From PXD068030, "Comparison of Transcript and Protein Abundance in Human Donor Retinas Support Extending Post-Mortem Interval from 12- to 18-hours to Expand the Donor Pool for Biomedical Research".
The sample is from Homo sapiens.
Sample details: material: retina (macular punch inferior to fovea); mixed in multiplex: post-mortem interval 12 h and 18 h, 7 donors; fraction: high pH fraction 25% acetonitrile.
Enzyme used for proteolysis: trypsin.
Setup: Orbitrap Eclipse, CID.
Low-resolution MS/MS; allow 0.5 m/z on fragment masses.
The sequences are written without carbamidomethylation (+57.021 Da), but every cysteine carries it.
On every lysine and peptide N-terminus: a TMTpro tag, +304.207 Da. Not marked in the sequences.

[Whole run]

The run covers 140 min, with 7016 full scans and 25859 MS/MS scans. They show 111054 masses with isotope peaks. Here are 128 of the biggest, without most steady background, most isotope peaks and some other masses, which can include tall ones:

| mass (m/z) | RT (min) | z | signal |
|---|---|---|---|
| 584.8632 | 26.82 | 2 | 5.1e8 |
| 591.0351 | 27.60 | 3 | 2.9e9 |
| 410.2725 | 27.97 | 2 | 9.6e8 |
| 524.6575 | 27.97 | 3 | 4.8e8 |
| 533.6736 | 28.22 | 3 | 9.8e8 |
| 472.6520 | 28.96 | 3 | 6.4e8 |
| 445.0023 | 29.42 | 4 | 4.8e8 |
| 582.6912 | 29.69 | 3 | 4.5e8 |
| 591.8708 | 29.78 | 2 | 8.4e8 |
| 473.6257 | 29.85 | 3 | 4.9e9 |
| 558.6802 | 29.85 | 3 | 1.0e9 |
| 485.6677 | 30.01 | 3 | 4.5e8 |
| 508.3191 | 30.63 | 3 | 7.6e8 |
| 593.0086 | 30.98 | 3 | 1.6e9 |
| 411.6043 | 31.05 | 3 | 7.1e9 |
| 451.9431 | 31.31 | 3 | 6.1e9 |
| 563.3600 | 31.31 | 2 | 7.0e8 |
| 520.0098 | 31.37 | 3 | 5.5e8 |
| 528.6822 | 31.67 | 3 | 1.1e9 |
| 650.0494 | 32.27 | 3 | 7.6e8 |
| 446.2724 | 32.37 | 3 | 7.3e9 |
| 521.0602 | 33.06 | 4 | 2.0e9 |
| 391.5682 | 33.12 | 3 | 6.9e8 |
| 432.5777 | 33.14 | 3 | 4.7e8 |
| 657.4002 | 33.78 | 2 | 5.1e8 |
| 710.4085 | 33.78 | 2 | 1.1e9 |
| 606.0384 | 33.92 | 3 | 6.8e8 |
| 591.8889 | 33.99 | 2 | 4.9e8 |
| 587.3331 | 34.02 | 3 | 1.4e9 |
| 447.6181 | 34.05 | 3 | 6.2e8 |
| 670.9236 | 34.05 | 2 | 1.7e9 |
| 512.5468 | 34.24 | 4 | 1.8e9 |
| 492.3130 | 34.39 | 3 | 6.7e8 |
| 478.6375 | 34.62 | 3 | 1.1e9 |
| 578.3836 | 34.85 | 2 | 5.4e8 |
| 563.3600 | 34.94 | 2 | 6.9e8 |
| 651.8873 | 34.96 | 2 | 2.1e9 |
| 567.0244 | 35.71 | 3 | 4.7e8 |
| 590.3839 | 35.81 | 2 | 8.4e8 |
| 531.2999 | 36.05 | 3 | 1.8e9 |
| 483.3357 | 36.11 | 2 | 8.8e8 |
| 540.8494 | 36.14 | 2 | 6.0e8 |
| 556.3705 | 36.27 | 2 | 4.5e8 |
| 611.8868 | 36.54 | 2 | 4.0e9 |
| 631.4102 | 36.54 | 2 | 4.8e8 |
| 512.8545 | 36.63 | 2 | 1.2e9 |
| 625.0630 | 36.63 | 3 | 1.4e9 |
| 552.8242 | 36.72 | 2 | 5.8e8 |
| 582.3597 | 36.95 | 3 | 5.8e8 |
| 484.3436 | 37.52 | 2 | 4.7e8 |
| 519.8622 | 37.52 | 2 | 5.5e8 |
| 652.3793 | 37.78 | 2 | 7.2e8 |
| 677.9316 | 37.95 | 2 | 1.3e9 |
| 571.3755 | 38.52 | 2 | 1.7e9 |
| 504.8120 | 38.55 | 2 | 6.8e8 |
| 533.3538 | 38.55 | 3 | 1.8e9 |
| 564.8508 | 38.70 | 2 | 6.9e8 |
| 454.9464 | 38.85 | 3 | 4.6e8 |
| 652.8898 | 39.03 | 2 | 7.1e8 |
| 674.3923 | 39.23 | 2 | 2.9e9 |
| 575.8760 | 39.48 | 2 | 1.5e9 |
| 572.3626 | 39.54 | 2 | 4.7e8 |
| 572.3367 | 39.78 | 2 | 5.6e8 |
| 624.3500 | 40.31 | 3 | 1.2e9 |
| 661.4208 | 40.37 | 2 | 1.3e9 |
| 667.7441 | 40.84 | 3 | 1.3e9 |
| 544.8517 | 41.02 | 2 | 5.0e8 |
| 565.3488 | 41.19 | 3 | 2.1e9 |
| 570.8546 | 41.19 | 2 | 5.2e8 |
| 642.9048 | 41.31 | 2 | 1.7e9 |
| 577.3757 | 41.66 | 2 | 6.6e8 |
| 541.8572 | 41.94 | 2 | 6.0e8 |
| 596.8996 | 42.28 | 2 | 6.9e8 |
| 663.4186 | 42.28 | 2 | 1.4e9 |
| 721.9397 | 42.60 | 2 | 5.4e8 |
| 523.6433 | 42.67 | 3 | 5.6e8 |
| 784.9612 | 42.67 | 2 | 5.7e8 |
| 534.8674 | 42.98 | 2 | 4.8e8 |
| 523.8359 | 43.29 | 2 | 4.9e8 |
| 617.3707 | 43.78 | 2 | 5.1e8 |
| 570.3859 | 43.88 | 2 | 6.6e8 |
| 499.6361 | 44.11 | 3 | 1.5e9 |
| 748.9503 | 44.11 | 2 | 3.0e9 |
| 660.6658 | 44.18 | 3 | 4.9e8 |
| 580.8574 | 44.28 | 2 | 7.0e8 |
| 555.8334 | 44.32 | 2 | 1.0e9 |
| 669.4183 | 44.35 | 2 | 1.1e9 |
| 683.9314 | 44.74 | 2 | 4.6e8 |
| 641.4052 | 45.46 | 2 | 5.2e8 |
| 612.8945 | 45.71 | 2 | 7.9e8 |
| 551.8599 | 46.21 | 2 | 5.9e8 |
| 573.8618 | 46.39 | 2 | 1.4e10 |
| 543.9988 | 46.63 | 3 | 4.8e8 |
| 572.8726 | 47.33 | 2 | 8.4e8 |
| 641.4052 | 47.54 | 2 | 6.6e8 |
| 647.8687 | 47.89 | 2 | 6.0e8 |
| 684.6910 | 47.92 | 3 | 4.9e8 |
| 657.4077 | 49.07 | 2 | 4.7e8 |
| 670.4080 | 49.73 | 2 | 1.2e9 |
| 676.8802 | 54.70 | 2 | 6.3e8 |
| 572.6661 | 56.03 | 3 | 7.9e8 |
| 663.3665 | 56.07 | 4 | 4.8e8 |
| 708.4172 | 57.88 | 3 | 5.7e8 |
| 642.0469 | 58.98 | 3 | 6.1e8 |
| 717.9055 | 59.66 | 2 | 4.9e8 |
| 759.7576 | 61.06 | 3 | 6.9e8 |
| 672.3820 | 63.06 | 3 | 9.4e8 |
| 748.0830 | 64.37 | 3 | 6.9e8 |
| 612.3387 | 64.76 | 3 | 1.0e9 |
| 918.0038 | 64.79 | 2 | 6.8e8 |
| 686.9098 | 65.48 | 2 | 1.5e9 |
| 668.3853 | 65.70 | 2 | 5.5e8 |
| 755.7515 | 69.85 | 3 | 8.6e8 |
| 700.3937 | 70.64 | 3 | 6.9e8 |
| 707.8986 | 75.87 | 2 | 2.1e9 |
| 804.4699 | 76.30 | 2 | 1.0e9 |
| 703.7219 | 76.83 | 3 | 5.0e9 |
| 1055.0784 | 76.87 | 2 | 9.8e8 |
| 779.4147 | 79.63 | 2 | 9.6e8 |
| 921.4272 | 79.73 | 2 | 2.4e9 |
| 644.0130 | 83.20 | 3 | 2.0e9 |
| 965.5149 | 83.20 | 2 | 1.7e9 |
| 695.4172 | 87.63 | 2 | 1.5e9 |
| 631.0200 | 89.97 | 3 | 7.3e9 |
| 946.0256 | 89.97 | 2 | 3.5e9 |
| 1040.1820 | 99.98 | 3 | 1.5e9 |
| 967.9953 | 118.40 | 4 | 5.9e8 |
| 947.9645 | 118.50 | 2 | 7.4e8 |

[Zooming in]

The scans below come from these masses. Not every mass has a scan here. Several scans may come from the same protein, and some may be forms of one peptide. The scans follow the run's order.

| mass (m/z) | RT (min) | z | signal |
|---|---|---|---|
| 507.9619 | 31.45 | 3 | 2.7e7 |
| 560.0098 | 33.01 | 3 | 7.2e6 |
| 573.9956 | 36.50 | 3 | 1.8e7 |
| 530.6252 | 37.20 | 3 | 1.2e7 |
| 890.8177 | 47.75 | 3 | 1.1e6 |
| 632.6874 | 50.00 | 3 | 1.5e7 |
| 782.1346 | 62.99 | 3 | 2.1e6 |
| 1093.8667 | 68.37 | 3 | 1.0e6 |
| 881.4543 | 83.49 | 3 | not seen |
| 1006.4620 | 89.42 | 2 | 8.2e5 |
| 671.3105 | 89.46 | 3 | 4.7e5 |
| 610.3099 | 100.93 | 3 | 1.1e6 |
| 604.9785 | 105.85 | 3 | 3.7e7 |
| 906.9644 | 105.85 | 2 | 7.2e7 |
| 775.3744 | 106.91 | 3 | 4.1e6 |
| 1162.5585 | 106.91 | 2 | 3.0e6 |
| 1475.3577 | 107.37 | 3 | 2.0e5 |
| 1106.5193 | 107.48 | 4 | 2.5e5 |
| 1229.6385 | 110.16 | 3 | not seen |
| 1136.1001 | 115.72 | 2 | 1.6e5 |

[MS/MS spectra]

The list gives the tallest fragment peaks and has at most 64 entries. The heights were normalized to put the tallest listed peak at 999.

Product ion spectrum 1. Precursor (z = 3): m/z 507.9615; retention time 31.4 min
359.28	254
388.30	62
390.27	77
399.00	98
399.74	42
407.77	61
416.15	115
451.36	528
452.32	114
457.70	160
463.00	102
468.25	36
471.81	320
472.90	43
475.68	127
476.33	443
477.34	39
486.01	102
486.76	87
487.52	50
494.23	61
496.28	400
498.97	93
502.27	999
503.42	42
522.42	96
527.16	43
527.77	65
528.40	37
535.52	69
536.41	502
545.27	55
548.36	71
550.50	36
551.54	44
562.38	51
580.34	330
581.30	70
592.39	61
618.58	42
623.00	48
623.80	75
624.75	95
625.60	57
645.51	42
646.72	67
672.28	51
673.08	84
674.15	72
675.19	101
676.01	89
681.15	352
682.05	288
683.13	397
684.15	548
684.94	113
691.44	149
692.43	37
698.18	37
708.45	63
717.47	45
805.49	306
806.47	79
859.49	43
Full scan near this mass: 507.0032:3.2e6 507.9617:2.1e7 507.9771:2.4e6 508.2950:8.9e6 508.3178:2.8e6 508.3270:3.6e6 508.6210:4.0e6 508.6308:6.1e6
Peak assignments:
y3++: 359.28
y4++: 416.15
y1: 451.36
y1 isotope: 452.32
b6-H2O++: 463.00
b6++: 471.81
precursor-H2O+++: 502.27
b7++: 536.41
y2-H2O: 562.38
y2: 580.34
y2 isotope: 581.30
b3: 592.39
b4: 691.44
b4 isotope: 692.43
y3: 717.47
b5: 805.49
b5 isotope: 806.47
Best match: VMGVNHEK - 99%
Source protein: Glyceraldehyde-3-phosphate dehydrogenase (GAPDH, P04406)

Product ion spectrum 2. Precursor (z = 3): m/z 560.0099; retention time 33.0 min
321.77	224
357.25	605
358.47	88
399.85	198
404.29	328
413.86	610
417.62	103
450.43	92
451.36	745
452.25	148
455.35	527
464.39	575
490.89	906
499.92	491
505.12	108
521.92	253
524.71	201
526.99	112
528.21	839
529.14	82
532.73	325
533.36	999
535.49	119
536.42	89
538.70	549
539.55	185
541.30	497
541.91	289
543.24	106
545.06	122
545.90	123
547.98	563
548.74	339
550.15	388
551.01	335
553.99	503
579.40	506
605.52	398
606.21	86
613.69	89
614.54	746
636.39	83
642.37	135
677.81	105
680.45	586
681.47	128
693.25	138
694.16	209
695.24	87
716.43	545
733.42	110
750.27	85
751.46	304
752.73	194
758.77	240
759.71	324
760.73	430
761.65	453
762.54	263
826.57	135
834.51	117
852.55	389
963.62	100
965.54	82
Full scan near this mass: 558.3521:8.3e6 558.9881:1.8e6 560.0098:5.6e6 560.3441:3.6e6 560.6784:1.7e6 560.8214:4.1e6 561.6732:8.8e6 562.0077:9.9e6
Peak assignments:
b3++: 321.77
b4++: 357.25
b5++: 413.86
y1: 451.36
y1 isotope: 452.25
b6++: 464.39
b7++: 499.92
precursor-H2O+++: 553.99
y2: 579.40
b9++ or a3: 614.54
b3: 642.37
y3: 680.45
y3 isotope: 681.47
y4-H2O: 733.42
y4: 751.46
b5: 826.57
y5: 852.55
y6: 965.54
Best match: TVHAITATQK - 99%
Source protein: Glyceraldehyde-3-phosphate dehydrogenase (GAPDH, P04406)

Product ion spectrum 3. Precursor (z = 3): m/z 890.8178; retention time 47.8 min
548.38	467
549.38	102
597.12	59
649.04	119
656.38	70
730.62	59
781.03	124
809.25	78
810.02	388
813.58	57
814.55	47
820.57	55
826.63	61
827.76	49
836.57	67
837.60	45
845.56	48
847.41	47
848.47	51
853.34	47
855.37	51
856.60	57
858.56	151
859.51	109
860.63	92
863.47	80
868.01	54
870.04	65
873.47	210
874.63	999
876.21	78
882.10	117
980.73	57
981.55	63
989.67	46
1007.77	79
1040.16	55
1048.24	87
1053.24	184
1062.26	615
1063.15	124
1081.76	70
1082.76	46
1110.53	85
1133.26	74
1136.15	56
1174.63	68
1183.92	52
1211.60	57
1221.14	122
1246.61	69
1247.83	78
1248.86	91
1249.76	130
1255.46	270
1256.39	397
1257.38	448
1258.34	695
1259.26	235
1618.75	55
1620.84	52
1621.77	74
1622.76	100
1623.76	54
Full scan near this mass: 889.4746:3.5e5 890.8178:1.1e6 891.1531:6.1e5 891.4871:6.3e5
Peak assignments:
y2: 548.38
y2 isotope: 549.38
y6++: 649.04
y7++: 730.62
y8++: 781.03
y9++: 845.56
b4: 853.34
b5: 981.55
y11++: 989.67
b12-H2O++: 1053.24
b12++: 1062.26
y4: 1081.76
b6 or b13++: 1110.53
y13++: 1133.26
b7: 1211.60
Best match: TTWCQETYSQTKPK - 99%
Source protein: MICOS complex subunit MIC26 (APOO, Q9BUR5)

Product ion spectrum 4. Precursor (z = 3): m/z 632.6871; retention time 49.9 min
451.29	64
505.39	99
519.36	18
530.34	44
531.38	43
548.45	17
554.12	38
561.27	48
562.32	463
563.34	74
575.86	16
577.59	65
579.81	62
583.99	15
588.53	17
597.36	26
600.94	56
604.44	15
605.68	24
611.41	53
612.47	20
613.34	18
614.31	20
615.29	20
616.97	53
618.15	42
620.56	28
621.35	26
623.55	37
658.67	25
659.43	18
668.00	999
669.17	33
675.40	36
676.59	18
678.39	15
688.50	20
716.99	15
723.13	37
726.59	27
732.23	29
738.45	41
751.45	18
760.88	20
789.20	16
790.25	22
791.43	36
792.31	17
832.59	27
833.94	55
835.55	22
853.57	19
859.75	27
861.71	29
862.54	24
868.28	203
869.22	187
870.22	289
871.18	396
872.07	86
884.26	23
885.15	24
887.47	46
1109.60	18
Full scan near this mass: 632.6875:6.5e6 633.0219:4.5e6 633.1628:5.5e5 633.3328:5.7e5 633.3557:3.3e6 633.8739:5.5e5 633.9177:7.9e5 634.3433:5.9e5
Peak assignments:
y1: 451.29
y5++: 505.39
b3: 562.32
b3 isotope: 563.34
b8++: 579.81
y7++: 611.41
y8++: 668.00
b4: 675.40
b4 isotope: 676.59
y3: 738.45
y4-H2O: 835.55
b6: 887.47
Best match: AADLPDRDTWK - 99%
Source protein: Sodium- and chloride-dependent GABA transporter 1 (SLC6A1, P30531)

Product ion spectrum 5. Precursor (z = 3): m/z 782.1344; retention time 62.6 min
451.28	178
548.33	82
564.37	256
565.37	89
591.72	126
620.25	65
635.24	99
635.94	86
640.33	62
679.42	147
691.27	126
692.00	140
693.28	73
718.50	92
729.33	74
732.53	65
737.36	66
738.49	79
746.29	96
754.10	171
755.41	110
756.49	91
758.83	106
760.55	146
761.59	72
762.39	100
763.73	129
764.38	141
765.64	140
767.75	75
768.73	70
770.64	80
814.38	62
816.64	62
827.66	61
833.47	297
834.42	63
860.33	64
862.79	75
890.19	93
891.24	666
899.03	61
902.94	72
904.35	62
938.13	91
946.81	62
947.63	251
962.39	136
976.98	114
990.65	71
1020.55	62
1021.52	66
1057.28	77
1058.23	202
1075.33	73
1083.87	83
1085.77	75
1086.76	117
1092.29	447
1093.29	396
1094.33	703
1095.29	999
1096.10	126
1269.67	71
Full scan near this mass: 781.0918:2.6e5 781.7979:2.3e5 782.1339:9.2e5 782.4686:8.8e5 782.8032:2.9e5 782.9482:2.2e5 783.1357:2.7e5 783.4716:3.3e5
Peak assignments:
y1: 451.28
y2: 564.37
y2 isotope: 565.37
b3: 620.25
y3: 679.42
b4: 691.27
y7++: 692.00
b5: 762.39
y10++: 827.66
b6 or b11++: 833.47
b12++: 891.24
b13++: 947.63
b7: 962.39
y13++: 976.98
y6: 1269.67
Best match: SVEAAAELSAKDLK - 99%
Source protein: Parathymosin (PTMS, P20962)

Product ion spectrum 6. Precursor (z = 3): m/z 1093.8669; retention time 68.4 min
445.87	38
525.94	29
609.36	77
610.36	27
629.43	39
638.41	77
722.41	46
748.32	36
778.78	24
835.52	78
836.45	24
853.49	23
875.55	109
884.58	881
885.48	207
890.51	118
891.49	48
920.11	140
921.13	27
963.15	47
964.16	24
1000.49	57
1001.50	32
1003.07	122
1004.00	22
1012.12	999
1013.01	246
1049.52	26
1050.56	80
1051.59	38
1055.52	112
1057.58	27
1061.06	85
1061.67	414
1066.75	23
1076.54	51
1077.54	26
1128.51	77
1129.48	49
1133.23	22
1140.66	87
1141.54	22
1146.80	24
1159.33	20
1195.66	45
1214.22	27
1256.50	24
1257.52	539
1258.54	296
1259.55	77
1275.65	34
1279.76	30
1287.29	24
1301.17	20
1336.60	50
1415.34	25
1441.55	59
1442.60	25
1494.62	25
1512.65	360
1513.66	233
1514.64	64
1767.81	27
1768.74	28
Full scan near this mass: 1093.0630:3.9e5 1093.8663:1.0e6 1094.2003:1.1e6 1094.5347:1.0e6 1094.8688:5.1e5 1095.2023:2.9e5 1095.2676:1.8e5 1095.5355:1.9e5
Peak assignments:
y7++: 525.94
y7: 1050.56
y7 isotope: 1051.59
y18++: 1140.66
b20++: 1279.76
b11: 1494.62
Best match: FDDIFGSSFSSDPFNFNSQNGVNK picked at isotope +1 - 30% or FDDIFGSSFSSDPFNFNSQNGVN[Deamidated]K - 15% or FDDIFGSSFSSDPFNFNSQN[Deamidated]GVNK - 5%
Source protein: Huntingtin-interacting protein 1 (HIP1, O00291), if the peptide is right

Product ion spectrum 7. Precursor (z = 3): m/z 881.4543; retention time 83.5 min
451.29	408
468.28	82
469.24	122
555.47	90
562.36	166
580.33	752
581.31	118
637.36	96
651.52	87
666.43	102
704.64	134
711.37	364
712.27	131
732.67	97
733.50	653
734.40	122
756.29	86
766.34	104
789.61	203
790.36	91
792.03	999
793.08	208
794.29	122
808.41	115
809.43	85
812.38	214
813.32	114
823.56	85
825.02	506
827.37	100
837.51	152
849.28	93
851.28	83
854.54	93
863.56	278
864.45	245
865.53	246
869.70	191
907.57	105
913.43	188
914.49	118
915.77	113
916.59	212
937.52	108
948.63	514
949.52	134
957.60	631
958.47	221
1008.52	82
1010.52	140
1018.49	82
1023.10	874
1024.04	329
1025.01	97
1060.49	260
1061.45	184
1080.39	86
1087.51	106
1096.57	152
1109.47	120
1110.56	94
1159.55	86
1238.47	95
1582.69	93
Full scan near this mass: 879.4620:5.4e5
Peak assignments:
y1: 451.29
y2: 580.33
y2 isotope: 581.31
y3: 711.37
y3 isotope: 712.27
b12-H2O++: 733.50
b13++: 792.03
y4: 812.38
y4 isotope: 813.32
b14++: 865.53
y5: 913.43
y5 isotope: 914.49
b16-H2O++: 957.60
b7: 1010.52
b17-H2O++: 1023.10
y6: 1060.49
y6 isotope: 1061.45
b18-H2O++: 1087.51
b18++: 1096.57
b8: 1109.47
b8 isotope: 1110.56
y7: 1159.55
b9: 1238.47
b13: 1582.69
Best match: DAGAEYVVESTGVFTTMEK - 99%
Source protein: Glyceraldehyde-3-phosphate dehydrogenase (GAPDH, P04406)

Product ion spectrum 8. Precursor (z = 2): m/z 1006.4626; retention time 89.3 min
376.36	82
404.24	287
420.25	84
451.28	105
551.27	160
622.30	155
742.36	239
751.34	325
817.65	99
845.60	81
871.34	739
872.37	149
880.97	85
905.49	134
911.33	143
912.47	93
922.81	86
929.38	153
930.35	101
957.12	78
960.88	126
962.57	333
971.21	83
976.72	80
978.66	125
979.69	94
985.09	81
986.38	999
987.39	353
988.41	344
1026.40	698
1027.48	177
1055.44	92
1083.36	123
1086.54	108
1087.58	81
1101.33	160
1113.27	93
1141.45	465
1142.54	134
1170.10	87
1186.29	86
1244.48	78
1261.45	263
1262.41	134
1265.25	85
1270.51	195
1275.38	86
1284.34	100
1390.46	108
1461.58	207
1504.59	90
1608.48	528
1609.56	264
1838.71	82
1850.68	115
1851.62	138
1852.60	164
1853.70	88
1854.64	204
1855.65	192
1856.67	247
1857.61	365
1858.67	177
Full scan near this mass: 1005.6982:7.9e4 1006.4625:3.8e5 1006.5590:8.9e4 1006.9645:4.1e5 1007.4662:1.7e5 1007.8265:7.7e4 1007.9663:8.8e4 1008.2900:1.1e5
Peak assignments:
a1: 376.36
b1: 404.24
b2: 551.27
b3: 622.30
y5: 742.36
b4: 751.34
y6: 871.34
y6 isotope: 872.37
b5: 911.33
b5 isotope: 912.47
y7: 986.38
y7 isotope: 987.39
b6: 1026.40
b6 isotope: 1027.48
y8-H2O: 1083.36
y8: 1101.33
b7: 1141.45
b7 isotope: 1142.54
y9-NH3: 1244.48
y9: 1261.45
y9 isotope: 1262.41
b8: 1270.51
y10: 1390.46
y11: 1461.58
b10: 1504.59
y12: 1608.48
y12 isotope: 1609.56
Best match: VFAECN[Deamidated]DESFWFR - 99%
Source protein: OCIA domain-containing protein 1 (OCIAD1, Q9NX40)

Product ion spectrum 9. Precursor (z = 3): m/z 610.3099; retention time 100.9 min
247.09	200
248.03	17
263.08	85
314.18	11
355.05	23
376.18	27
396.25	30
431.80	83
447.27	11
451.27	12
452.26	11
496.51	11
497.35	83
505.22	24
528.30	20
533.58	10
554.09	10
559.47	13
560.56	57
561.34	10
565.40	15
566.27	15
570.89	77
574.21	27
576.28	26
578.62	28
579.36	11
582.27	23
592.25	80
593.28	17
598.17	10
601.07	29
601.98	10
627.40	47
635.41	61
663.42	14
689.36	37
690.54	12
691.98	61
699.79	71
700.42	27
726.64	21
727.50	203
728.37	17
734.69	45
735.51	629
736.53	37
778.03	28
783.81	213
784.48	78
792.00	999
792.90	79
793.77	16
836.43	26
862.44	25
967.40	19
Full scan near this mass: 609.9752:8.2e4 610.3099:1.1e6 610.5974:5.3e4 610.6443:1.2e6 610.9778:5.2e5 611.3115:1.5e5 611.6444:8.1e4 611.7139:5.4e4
Peak assignments:
y2: 263.08
y3: 376.18
b7++: 431.80
b8++: 497.35
b9++: 570.89
b3-H2O: 574.21
y5: 576.28
b3: 592.25
b3 isotope: 593.28
b10++: 627.40
y6: 689.36
y6 isotope: 690.54
b11++: 691.98
b12++: 727.50
b13++: 783.81
y7: 836.43
b7: 862.44
Best match: GTEAAGAMFLEAIPM[Oxidation] - 70% or GTEAAGAMFLEAIP[Oxidation]M - 15%
Source protein: Alpha-1-antitrypsin (SERPINA1, P01009)

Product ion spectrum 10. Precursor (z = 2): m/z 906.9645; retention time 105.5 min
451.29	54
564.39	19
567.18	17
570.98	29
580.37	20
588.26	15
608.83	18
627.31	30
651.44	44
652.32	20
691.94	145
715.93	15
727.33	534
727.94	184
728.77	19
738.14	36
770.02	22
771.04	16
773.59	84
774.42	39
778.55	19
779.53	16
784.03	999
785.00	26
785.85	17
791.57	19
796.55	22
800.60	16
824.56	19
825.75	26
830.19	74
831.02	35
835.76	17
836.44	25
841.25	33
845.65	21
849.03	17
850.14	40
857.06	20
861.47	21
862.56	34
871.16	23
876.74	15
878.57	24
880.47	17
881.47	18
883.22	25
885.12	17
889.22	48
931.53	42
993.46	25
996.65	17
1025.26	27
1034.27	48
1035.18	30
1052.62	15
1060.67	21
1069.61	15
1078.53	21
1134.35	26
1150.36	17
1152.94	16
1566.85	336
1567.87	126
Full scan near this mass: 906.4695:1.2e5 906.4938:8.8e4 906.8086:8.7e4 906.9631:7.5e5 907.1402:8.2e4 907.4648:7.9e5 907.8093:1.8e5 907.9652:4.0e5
Peak assignments:
b6-H2O: 773.59
b6-H2O isotope: 774.42
b7: 862.56
b8: 993.46
b13: 1566.85
b13 isotope: 1567.87
Best match: GTEAAGAMFLEAIPM - 85%
Source protein: Alpha-1-antitrypsin (SERPINA1, P01009)

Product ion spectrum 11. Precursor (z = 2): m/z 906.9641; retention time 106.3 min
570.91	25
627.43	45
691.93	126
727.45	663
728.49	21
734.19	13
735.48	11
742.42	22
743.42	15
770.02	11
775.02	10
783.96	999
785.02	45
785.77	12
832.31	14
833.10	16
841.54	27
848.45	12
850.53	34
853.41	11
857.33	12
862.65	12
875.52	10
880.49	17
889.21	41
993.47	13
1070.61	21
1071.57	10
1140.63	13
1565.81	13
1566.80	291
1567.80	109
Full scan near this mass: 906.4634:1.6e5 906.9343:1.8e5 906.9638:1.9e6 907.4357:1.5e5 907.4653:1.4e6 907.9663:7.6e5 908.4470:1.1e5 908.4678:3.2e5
Peak assignments:
b8: 993.47
b13: 1566.80
b13 isotope: 1567.80
Best match: GTEAAGAMFLEAIPM - 90%
Source protein: Alpha-1-antitrypsin (SERPINA1, P01009)

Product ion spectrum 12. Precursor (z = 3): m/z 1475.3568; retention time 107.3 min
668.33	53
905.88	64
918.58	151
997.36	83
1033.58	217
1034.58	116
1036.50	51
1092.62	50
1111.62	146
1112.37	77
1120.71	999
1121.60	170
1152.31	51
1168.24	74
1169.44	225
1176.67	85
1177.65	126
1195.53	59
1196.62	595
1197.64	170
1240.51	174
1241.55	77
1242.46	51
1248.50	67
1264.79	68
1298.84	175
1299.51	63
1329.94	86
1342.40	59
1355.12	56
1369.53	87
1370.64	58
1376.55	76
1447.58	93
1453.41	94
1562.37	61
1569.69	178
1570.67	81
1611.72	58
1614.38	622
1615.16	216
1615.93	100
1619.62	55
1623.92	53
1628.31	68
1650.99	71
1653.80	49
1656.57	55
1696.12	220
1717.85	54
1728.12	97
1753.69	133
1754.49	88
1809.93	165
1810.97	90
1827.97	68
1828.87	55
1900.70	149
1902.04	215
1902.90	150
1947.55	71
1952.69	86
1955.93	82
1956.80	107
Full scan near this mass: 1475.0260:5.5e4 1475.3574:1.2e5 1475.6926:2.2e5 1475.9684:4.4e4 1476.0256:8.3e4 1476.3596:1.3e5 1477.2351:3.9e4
Peak assignments:
y4: 668.33
b6: 918.58
y7: 997.36
b7: 1033.58
b7 isotope: 1034.58
y19-H2O++: 1111.62
y19++: 1120.71
y9: 1169.44
b8: 1196.62
b8 isotope: 1197.64
y10: 1240.51
y10 isotope: 1241.55
y22++: 1298.84
y23++: 1355.12
y11: 1369.53
y11 isotope: 1370.64
y13: 1569.69
y13 isotope: 1570.67
y27++: 1614.38
b27++: 1656.57
y28++: 1696.12
y29++: 1753.69
y30++ or b13-H2O: 1809.93
b13: 1827.97
b13 isotope: 1828.87
y16: 1900.70
b14: 1955.93
b14 isotope: 1956.80
Best match: NSISVLDYPCCTIQDLPELTTESLEAGDNSQFCWR picked at isotope +1 - 98%
Source protein: Striatin-interacting protein 2 (STRIP2, Q9ULQ0)

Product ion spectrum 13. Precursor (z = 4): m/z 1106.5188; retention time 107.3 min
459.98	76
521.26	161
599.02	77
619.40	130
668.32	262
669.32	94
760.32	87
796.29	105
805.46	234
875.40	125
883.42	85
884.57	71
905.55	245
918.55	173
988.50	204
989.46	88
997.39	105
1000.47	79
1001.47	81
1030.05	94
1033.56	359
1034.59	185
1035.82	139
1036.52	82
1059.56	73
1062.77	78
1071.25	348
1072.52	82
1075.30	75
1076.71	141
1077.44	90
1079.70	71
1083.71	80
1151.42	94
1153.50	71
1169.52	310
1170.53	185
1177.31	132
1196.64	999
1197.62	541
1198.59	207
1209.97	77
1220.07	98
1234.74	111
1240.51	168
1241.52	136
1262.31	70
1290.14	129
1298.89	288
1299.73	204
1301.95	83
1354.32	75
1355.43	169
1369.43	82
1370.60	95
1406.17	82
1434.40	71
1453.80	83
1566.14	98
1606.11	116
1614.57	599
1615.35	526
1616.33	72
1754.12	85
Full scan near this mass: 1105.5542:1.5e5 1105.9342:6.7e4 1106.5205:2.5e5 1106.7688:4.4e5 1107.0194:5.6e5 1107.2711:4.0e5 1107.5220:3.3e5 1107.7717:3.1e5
Peak assignments:
b6++: 459.98
y3: 521.26
b8++: 599.02
b3: 619.40
y4: 668.32
y4 isotope: 669.32
y5: 796.29
b5: 805.46
y6: 883.42
b6: 918.55
y7: 997.39
b7: 1033.56
b7 isotope: 1034.59
y9-H2O: 1151.42
y9: 1169.52
y9 isotope: 1170.53
y20++: 1177.31
b8: 1196.64
b8 isotope: 1197.62
y21++: 1234.74
y10: 1240.51
y10 isotope: 1241.52
b19++: 1262.31
y22++: 1298.89
b21-H2O++: 1354.32
y23++: 1355.43
y11: 1369.43
b10: 1453.80
y26++: 1566.14
y27++: 1614.57
Best match: NSISVLDYPCCTIQDLPELTTESLEAGDNSQFCWR - 99%
Source protein: Striatin-interacting protein 2 (STRIP2, Q9ULQ0)

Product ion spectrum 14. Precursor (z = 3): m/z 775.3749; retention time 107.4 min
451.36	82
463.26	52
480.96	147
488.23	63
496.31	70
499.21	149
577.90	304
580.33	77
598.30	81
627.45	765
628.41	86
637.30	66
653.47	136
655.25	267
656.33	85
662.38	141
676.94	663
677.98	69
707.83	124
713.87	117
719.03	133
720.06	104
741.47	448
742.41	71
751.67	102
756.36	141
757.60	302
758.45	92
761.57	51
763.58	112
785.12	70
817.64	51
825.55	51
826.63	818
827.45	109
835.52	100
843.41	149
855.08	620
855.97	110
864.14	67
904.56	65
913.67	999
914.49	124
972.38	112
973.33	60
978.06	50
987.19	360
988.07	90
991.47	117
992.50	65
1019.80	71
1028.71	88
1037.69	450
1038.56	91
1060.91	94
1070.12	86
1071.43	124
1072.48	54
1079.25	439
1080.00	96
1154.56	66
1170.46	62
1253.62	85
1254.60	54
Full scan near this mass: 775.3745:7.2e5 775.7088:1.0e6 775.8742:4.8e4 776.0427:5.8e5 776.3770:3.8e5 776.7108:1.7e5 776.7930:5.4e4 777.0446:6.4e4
Peak assignments:
a1: 463.26
y4: 499.21
b8++: 577.90
y5-H2O: 580.33
y5: 598.30
b9++: 627.45
y6-H2O: 637.30
y6: 655.25
y6 isotope: 656.33
b10++: 676.94
b11++: 741.47
y7: 756.36
b13-H2O++: 826.63
b13++: 835.52
y8: 843.41
b14-H2O++: 855.08
b14++: 864.14
b15-H2O++: 904.56
b15++: 913.67
y9: 972.38
y9 isotope: 973.33
b16-H2O++: 978.06
b16++: 987.19
b7: 991.47
b7 isotope: 992.50
b17-H2O++: 1028.71
b17++: 1037.69
y10: 1071.43
y10 isotope: 1072.48
b18-H2O++: 1079.25
b8: 1154.56
y11: 1170.46
b9: 1253.62
b9 isotope: 1254.60
Best match: WGDAGAEYVVESTGVFTTM - 90%
Source protein: Glyceraldehyde-3-phosphate dehydrogenase (GAPDH, P04406)

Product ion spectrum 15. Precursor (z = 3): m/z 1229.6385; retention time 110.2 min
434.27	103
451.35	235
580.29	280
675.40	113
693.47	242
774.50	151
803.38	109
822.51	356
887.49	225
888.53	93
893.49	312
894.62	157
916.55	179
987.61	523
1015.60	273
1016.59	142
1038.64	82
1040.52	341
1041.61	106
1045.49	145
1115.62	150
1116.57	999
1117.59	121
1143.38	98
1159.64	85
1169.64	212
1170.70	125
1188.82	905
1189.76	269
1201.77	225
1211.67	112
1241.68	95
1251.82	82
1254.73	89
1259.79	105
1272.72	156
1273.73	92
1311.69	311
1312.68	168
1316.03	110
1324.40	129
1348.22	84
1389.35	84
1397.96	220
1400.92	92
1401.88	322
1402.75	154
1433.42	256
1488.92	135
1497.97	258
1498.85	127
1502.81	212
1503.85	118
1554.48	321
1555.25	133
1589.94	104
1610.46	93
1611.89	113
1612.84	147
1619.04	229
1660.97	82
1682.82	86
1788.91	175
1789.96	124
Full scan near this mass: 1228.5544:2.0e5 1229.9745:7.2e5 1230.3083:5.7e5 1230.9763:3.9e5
Peak assignments:
b1: 434.27
y1: 451.35
y2: 580.29
b3: 675.40
y3: 693.47
b4: 774.50
y4: 822.51
b5: 887.49
b5 isotope: 888.53
y5: 893.49
y5 isotope: 894.62
a6: 987.61
b6: 1015.60
b6 isotope: 1016.59
b17++: 1038.64
y6: 1040.52
y6 isotope: 1041.61
b8: 1159.64
y7: 1169.64
y7 isotope: 1170.70
b19++: 1188.82
b9-H2O: 1254.73
b21++: 1259.79
b9: 1272.72
b9 isotope: 1273.73
y9: 1311.69
y9 isotope: 1312.68
b22++: 1324.40
b23++: 1397.96
y23++: 1400.92
b10: 1401.88
b10 isotope: 1402.75
b24++: 1433.42
b25-H2O++: 1488.92
b11: 1502.81
b11 isotope: 1503.85
b26++: 1554.48
b12: 1589.94
y11: 1611.89
b27++ or y27-NH3++: 1619.04
b13: 1660.97
y12: 1682.82
b14: 1788.91
b14 isotope: 1789.96
Best match: ELQVLQGSLETSAQSEANWAAEFAELEK - 99%
Source protein: Huntingtin-interacting protein 1 (HIP1, O00291)

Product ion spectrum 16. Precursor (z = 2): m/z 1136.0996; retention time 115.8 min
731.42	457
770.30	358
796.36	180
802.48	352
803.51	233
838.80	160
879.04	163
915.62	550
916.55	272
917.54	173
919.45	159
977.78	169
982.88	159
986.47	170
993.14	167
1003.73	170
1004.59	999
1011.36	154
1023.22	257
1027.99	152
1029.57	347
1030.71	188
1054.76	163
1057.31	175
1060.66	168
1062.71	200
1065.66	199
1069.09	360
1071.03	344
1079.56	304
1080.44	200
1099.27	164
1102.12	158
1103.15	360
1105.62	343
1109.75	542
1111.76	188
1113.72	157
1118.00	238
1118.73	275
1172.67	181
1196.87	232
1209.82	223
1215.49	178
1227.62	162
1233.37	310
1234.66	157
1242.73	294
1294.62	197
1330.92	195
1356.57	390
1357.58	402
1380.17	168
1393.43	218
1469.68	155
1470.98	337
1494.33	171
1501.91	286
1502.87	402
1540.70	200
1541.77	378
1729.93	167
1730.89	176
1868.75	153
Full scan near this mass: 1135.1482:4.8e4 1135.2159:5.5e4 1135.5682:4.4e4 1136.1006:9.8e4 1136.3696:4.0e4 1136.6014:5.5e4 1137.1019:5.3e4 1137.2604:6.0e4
Peak assignments:
b4: 731.42
y6: 770.30
b5: 802.48
b5 isotope: 803.51
b6: 915.62
b6 isotope: 916.55
b7: 1029.57
b7 isotope: 1030.71
y11: 1356.57
y11 isotope: 1357.58
y12: 1469.68
b11: 1501.91
y13: 1540.70
b13: 1729.93
b13 isotope: 1730.89
Best match: VDIVAINDPFIDLNYM[Oxidation]V - 75%
Source protein: Glyceraldehyde-3-phosphate dehydrogenase (GAPDH, P04406), if the peptide is right

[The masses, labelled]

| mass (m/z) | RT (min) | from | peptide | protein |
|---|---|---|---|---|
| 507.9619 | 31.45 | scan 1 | VMGVNHEK | GAPDH |
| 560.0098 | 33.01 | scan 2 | TVHAITATQK | GAPDH |
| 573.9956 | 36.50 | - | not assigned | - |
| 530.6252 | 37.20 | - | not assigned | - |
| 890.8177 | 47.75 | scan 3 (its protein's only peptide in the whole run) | TTWCQETYSQTKPK | APOO (rests on one peptide) |
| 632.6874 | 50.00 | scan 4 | AADLPDRDTWK | SLC6A1 |
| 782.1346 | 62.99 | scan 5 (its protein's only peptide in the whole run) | SVEAAAELSAKDLK | PTMS (rests on one peptide) |
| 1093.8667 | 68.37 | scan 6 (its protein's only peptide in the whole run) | FDDIFGSSFSSDPFNFNSQNGVNK picked at isotope +1 (only a guess) | HIP1, if the peptide is right (rests on one peptide) |
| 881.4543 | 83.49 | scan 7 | DAGAEYVVESTGVFTTMEK | GAPDH |
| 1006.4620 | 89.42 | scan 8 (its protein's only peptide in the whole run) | VFAECN[Deamidated]DESFWFR | OCIAD1 (rests on one peptide) |
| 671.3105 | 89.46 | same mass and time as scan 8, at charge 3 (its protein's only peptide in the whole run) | VFAECN[Deamidated]DESFWFR | OCIAD1 (rests on one peptide) |
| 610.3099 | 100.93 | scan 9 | GTEAAGAMFLEAIPM[Oxidation] (site uncertain) | SERPINA1 |
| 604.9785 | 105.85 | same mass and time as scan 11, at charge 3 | GTEAAGAMFLEAIPM | SERPINA1 |
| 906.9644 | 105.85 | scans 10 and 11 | GTEAAGAMFLEAIPM | SERPINA1 |
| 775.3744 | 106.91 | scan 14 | WGDAGAEYVVESTGVFTTM | GAPDH |
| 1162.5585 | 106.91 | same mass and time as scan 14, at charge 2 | WGDAGAEYVVESTGVFTTM | GAPDH |
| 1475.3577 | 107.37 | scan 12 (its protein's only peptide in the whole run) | NSISVLDYPCCTIQDLPELTTESLEAGDNSQFCWR picked at isotope +1 | STRIP2 (rests on one peptide) |
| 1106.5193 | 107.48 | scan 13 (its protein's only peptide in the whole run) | NSISVLDYPCCTIQDLPELTTESLEAGDNSQFCWR | STRIP2 (rests on one peptide) |
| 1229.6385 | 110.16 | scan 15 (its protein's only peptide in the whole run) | ELQVLQGSLETSAQSEANWAAEFAELEK | HIP1 (rests on one peptide) |
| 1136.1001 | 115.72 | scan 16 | VDIVAINDPFIDLNYM[Oxidation]V (uncertain) | GAPDH, if the peptide is right |

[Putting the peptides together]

- Scans 1, 2, 7 and 14: 4 peptides of Glyceraldehyde-3-phosphate dehydrogenase (GAPDH, P04406). These scans cover residues 87-107, 132-139 and 177-186 of its 335 residues. Scan 16 may belong here too.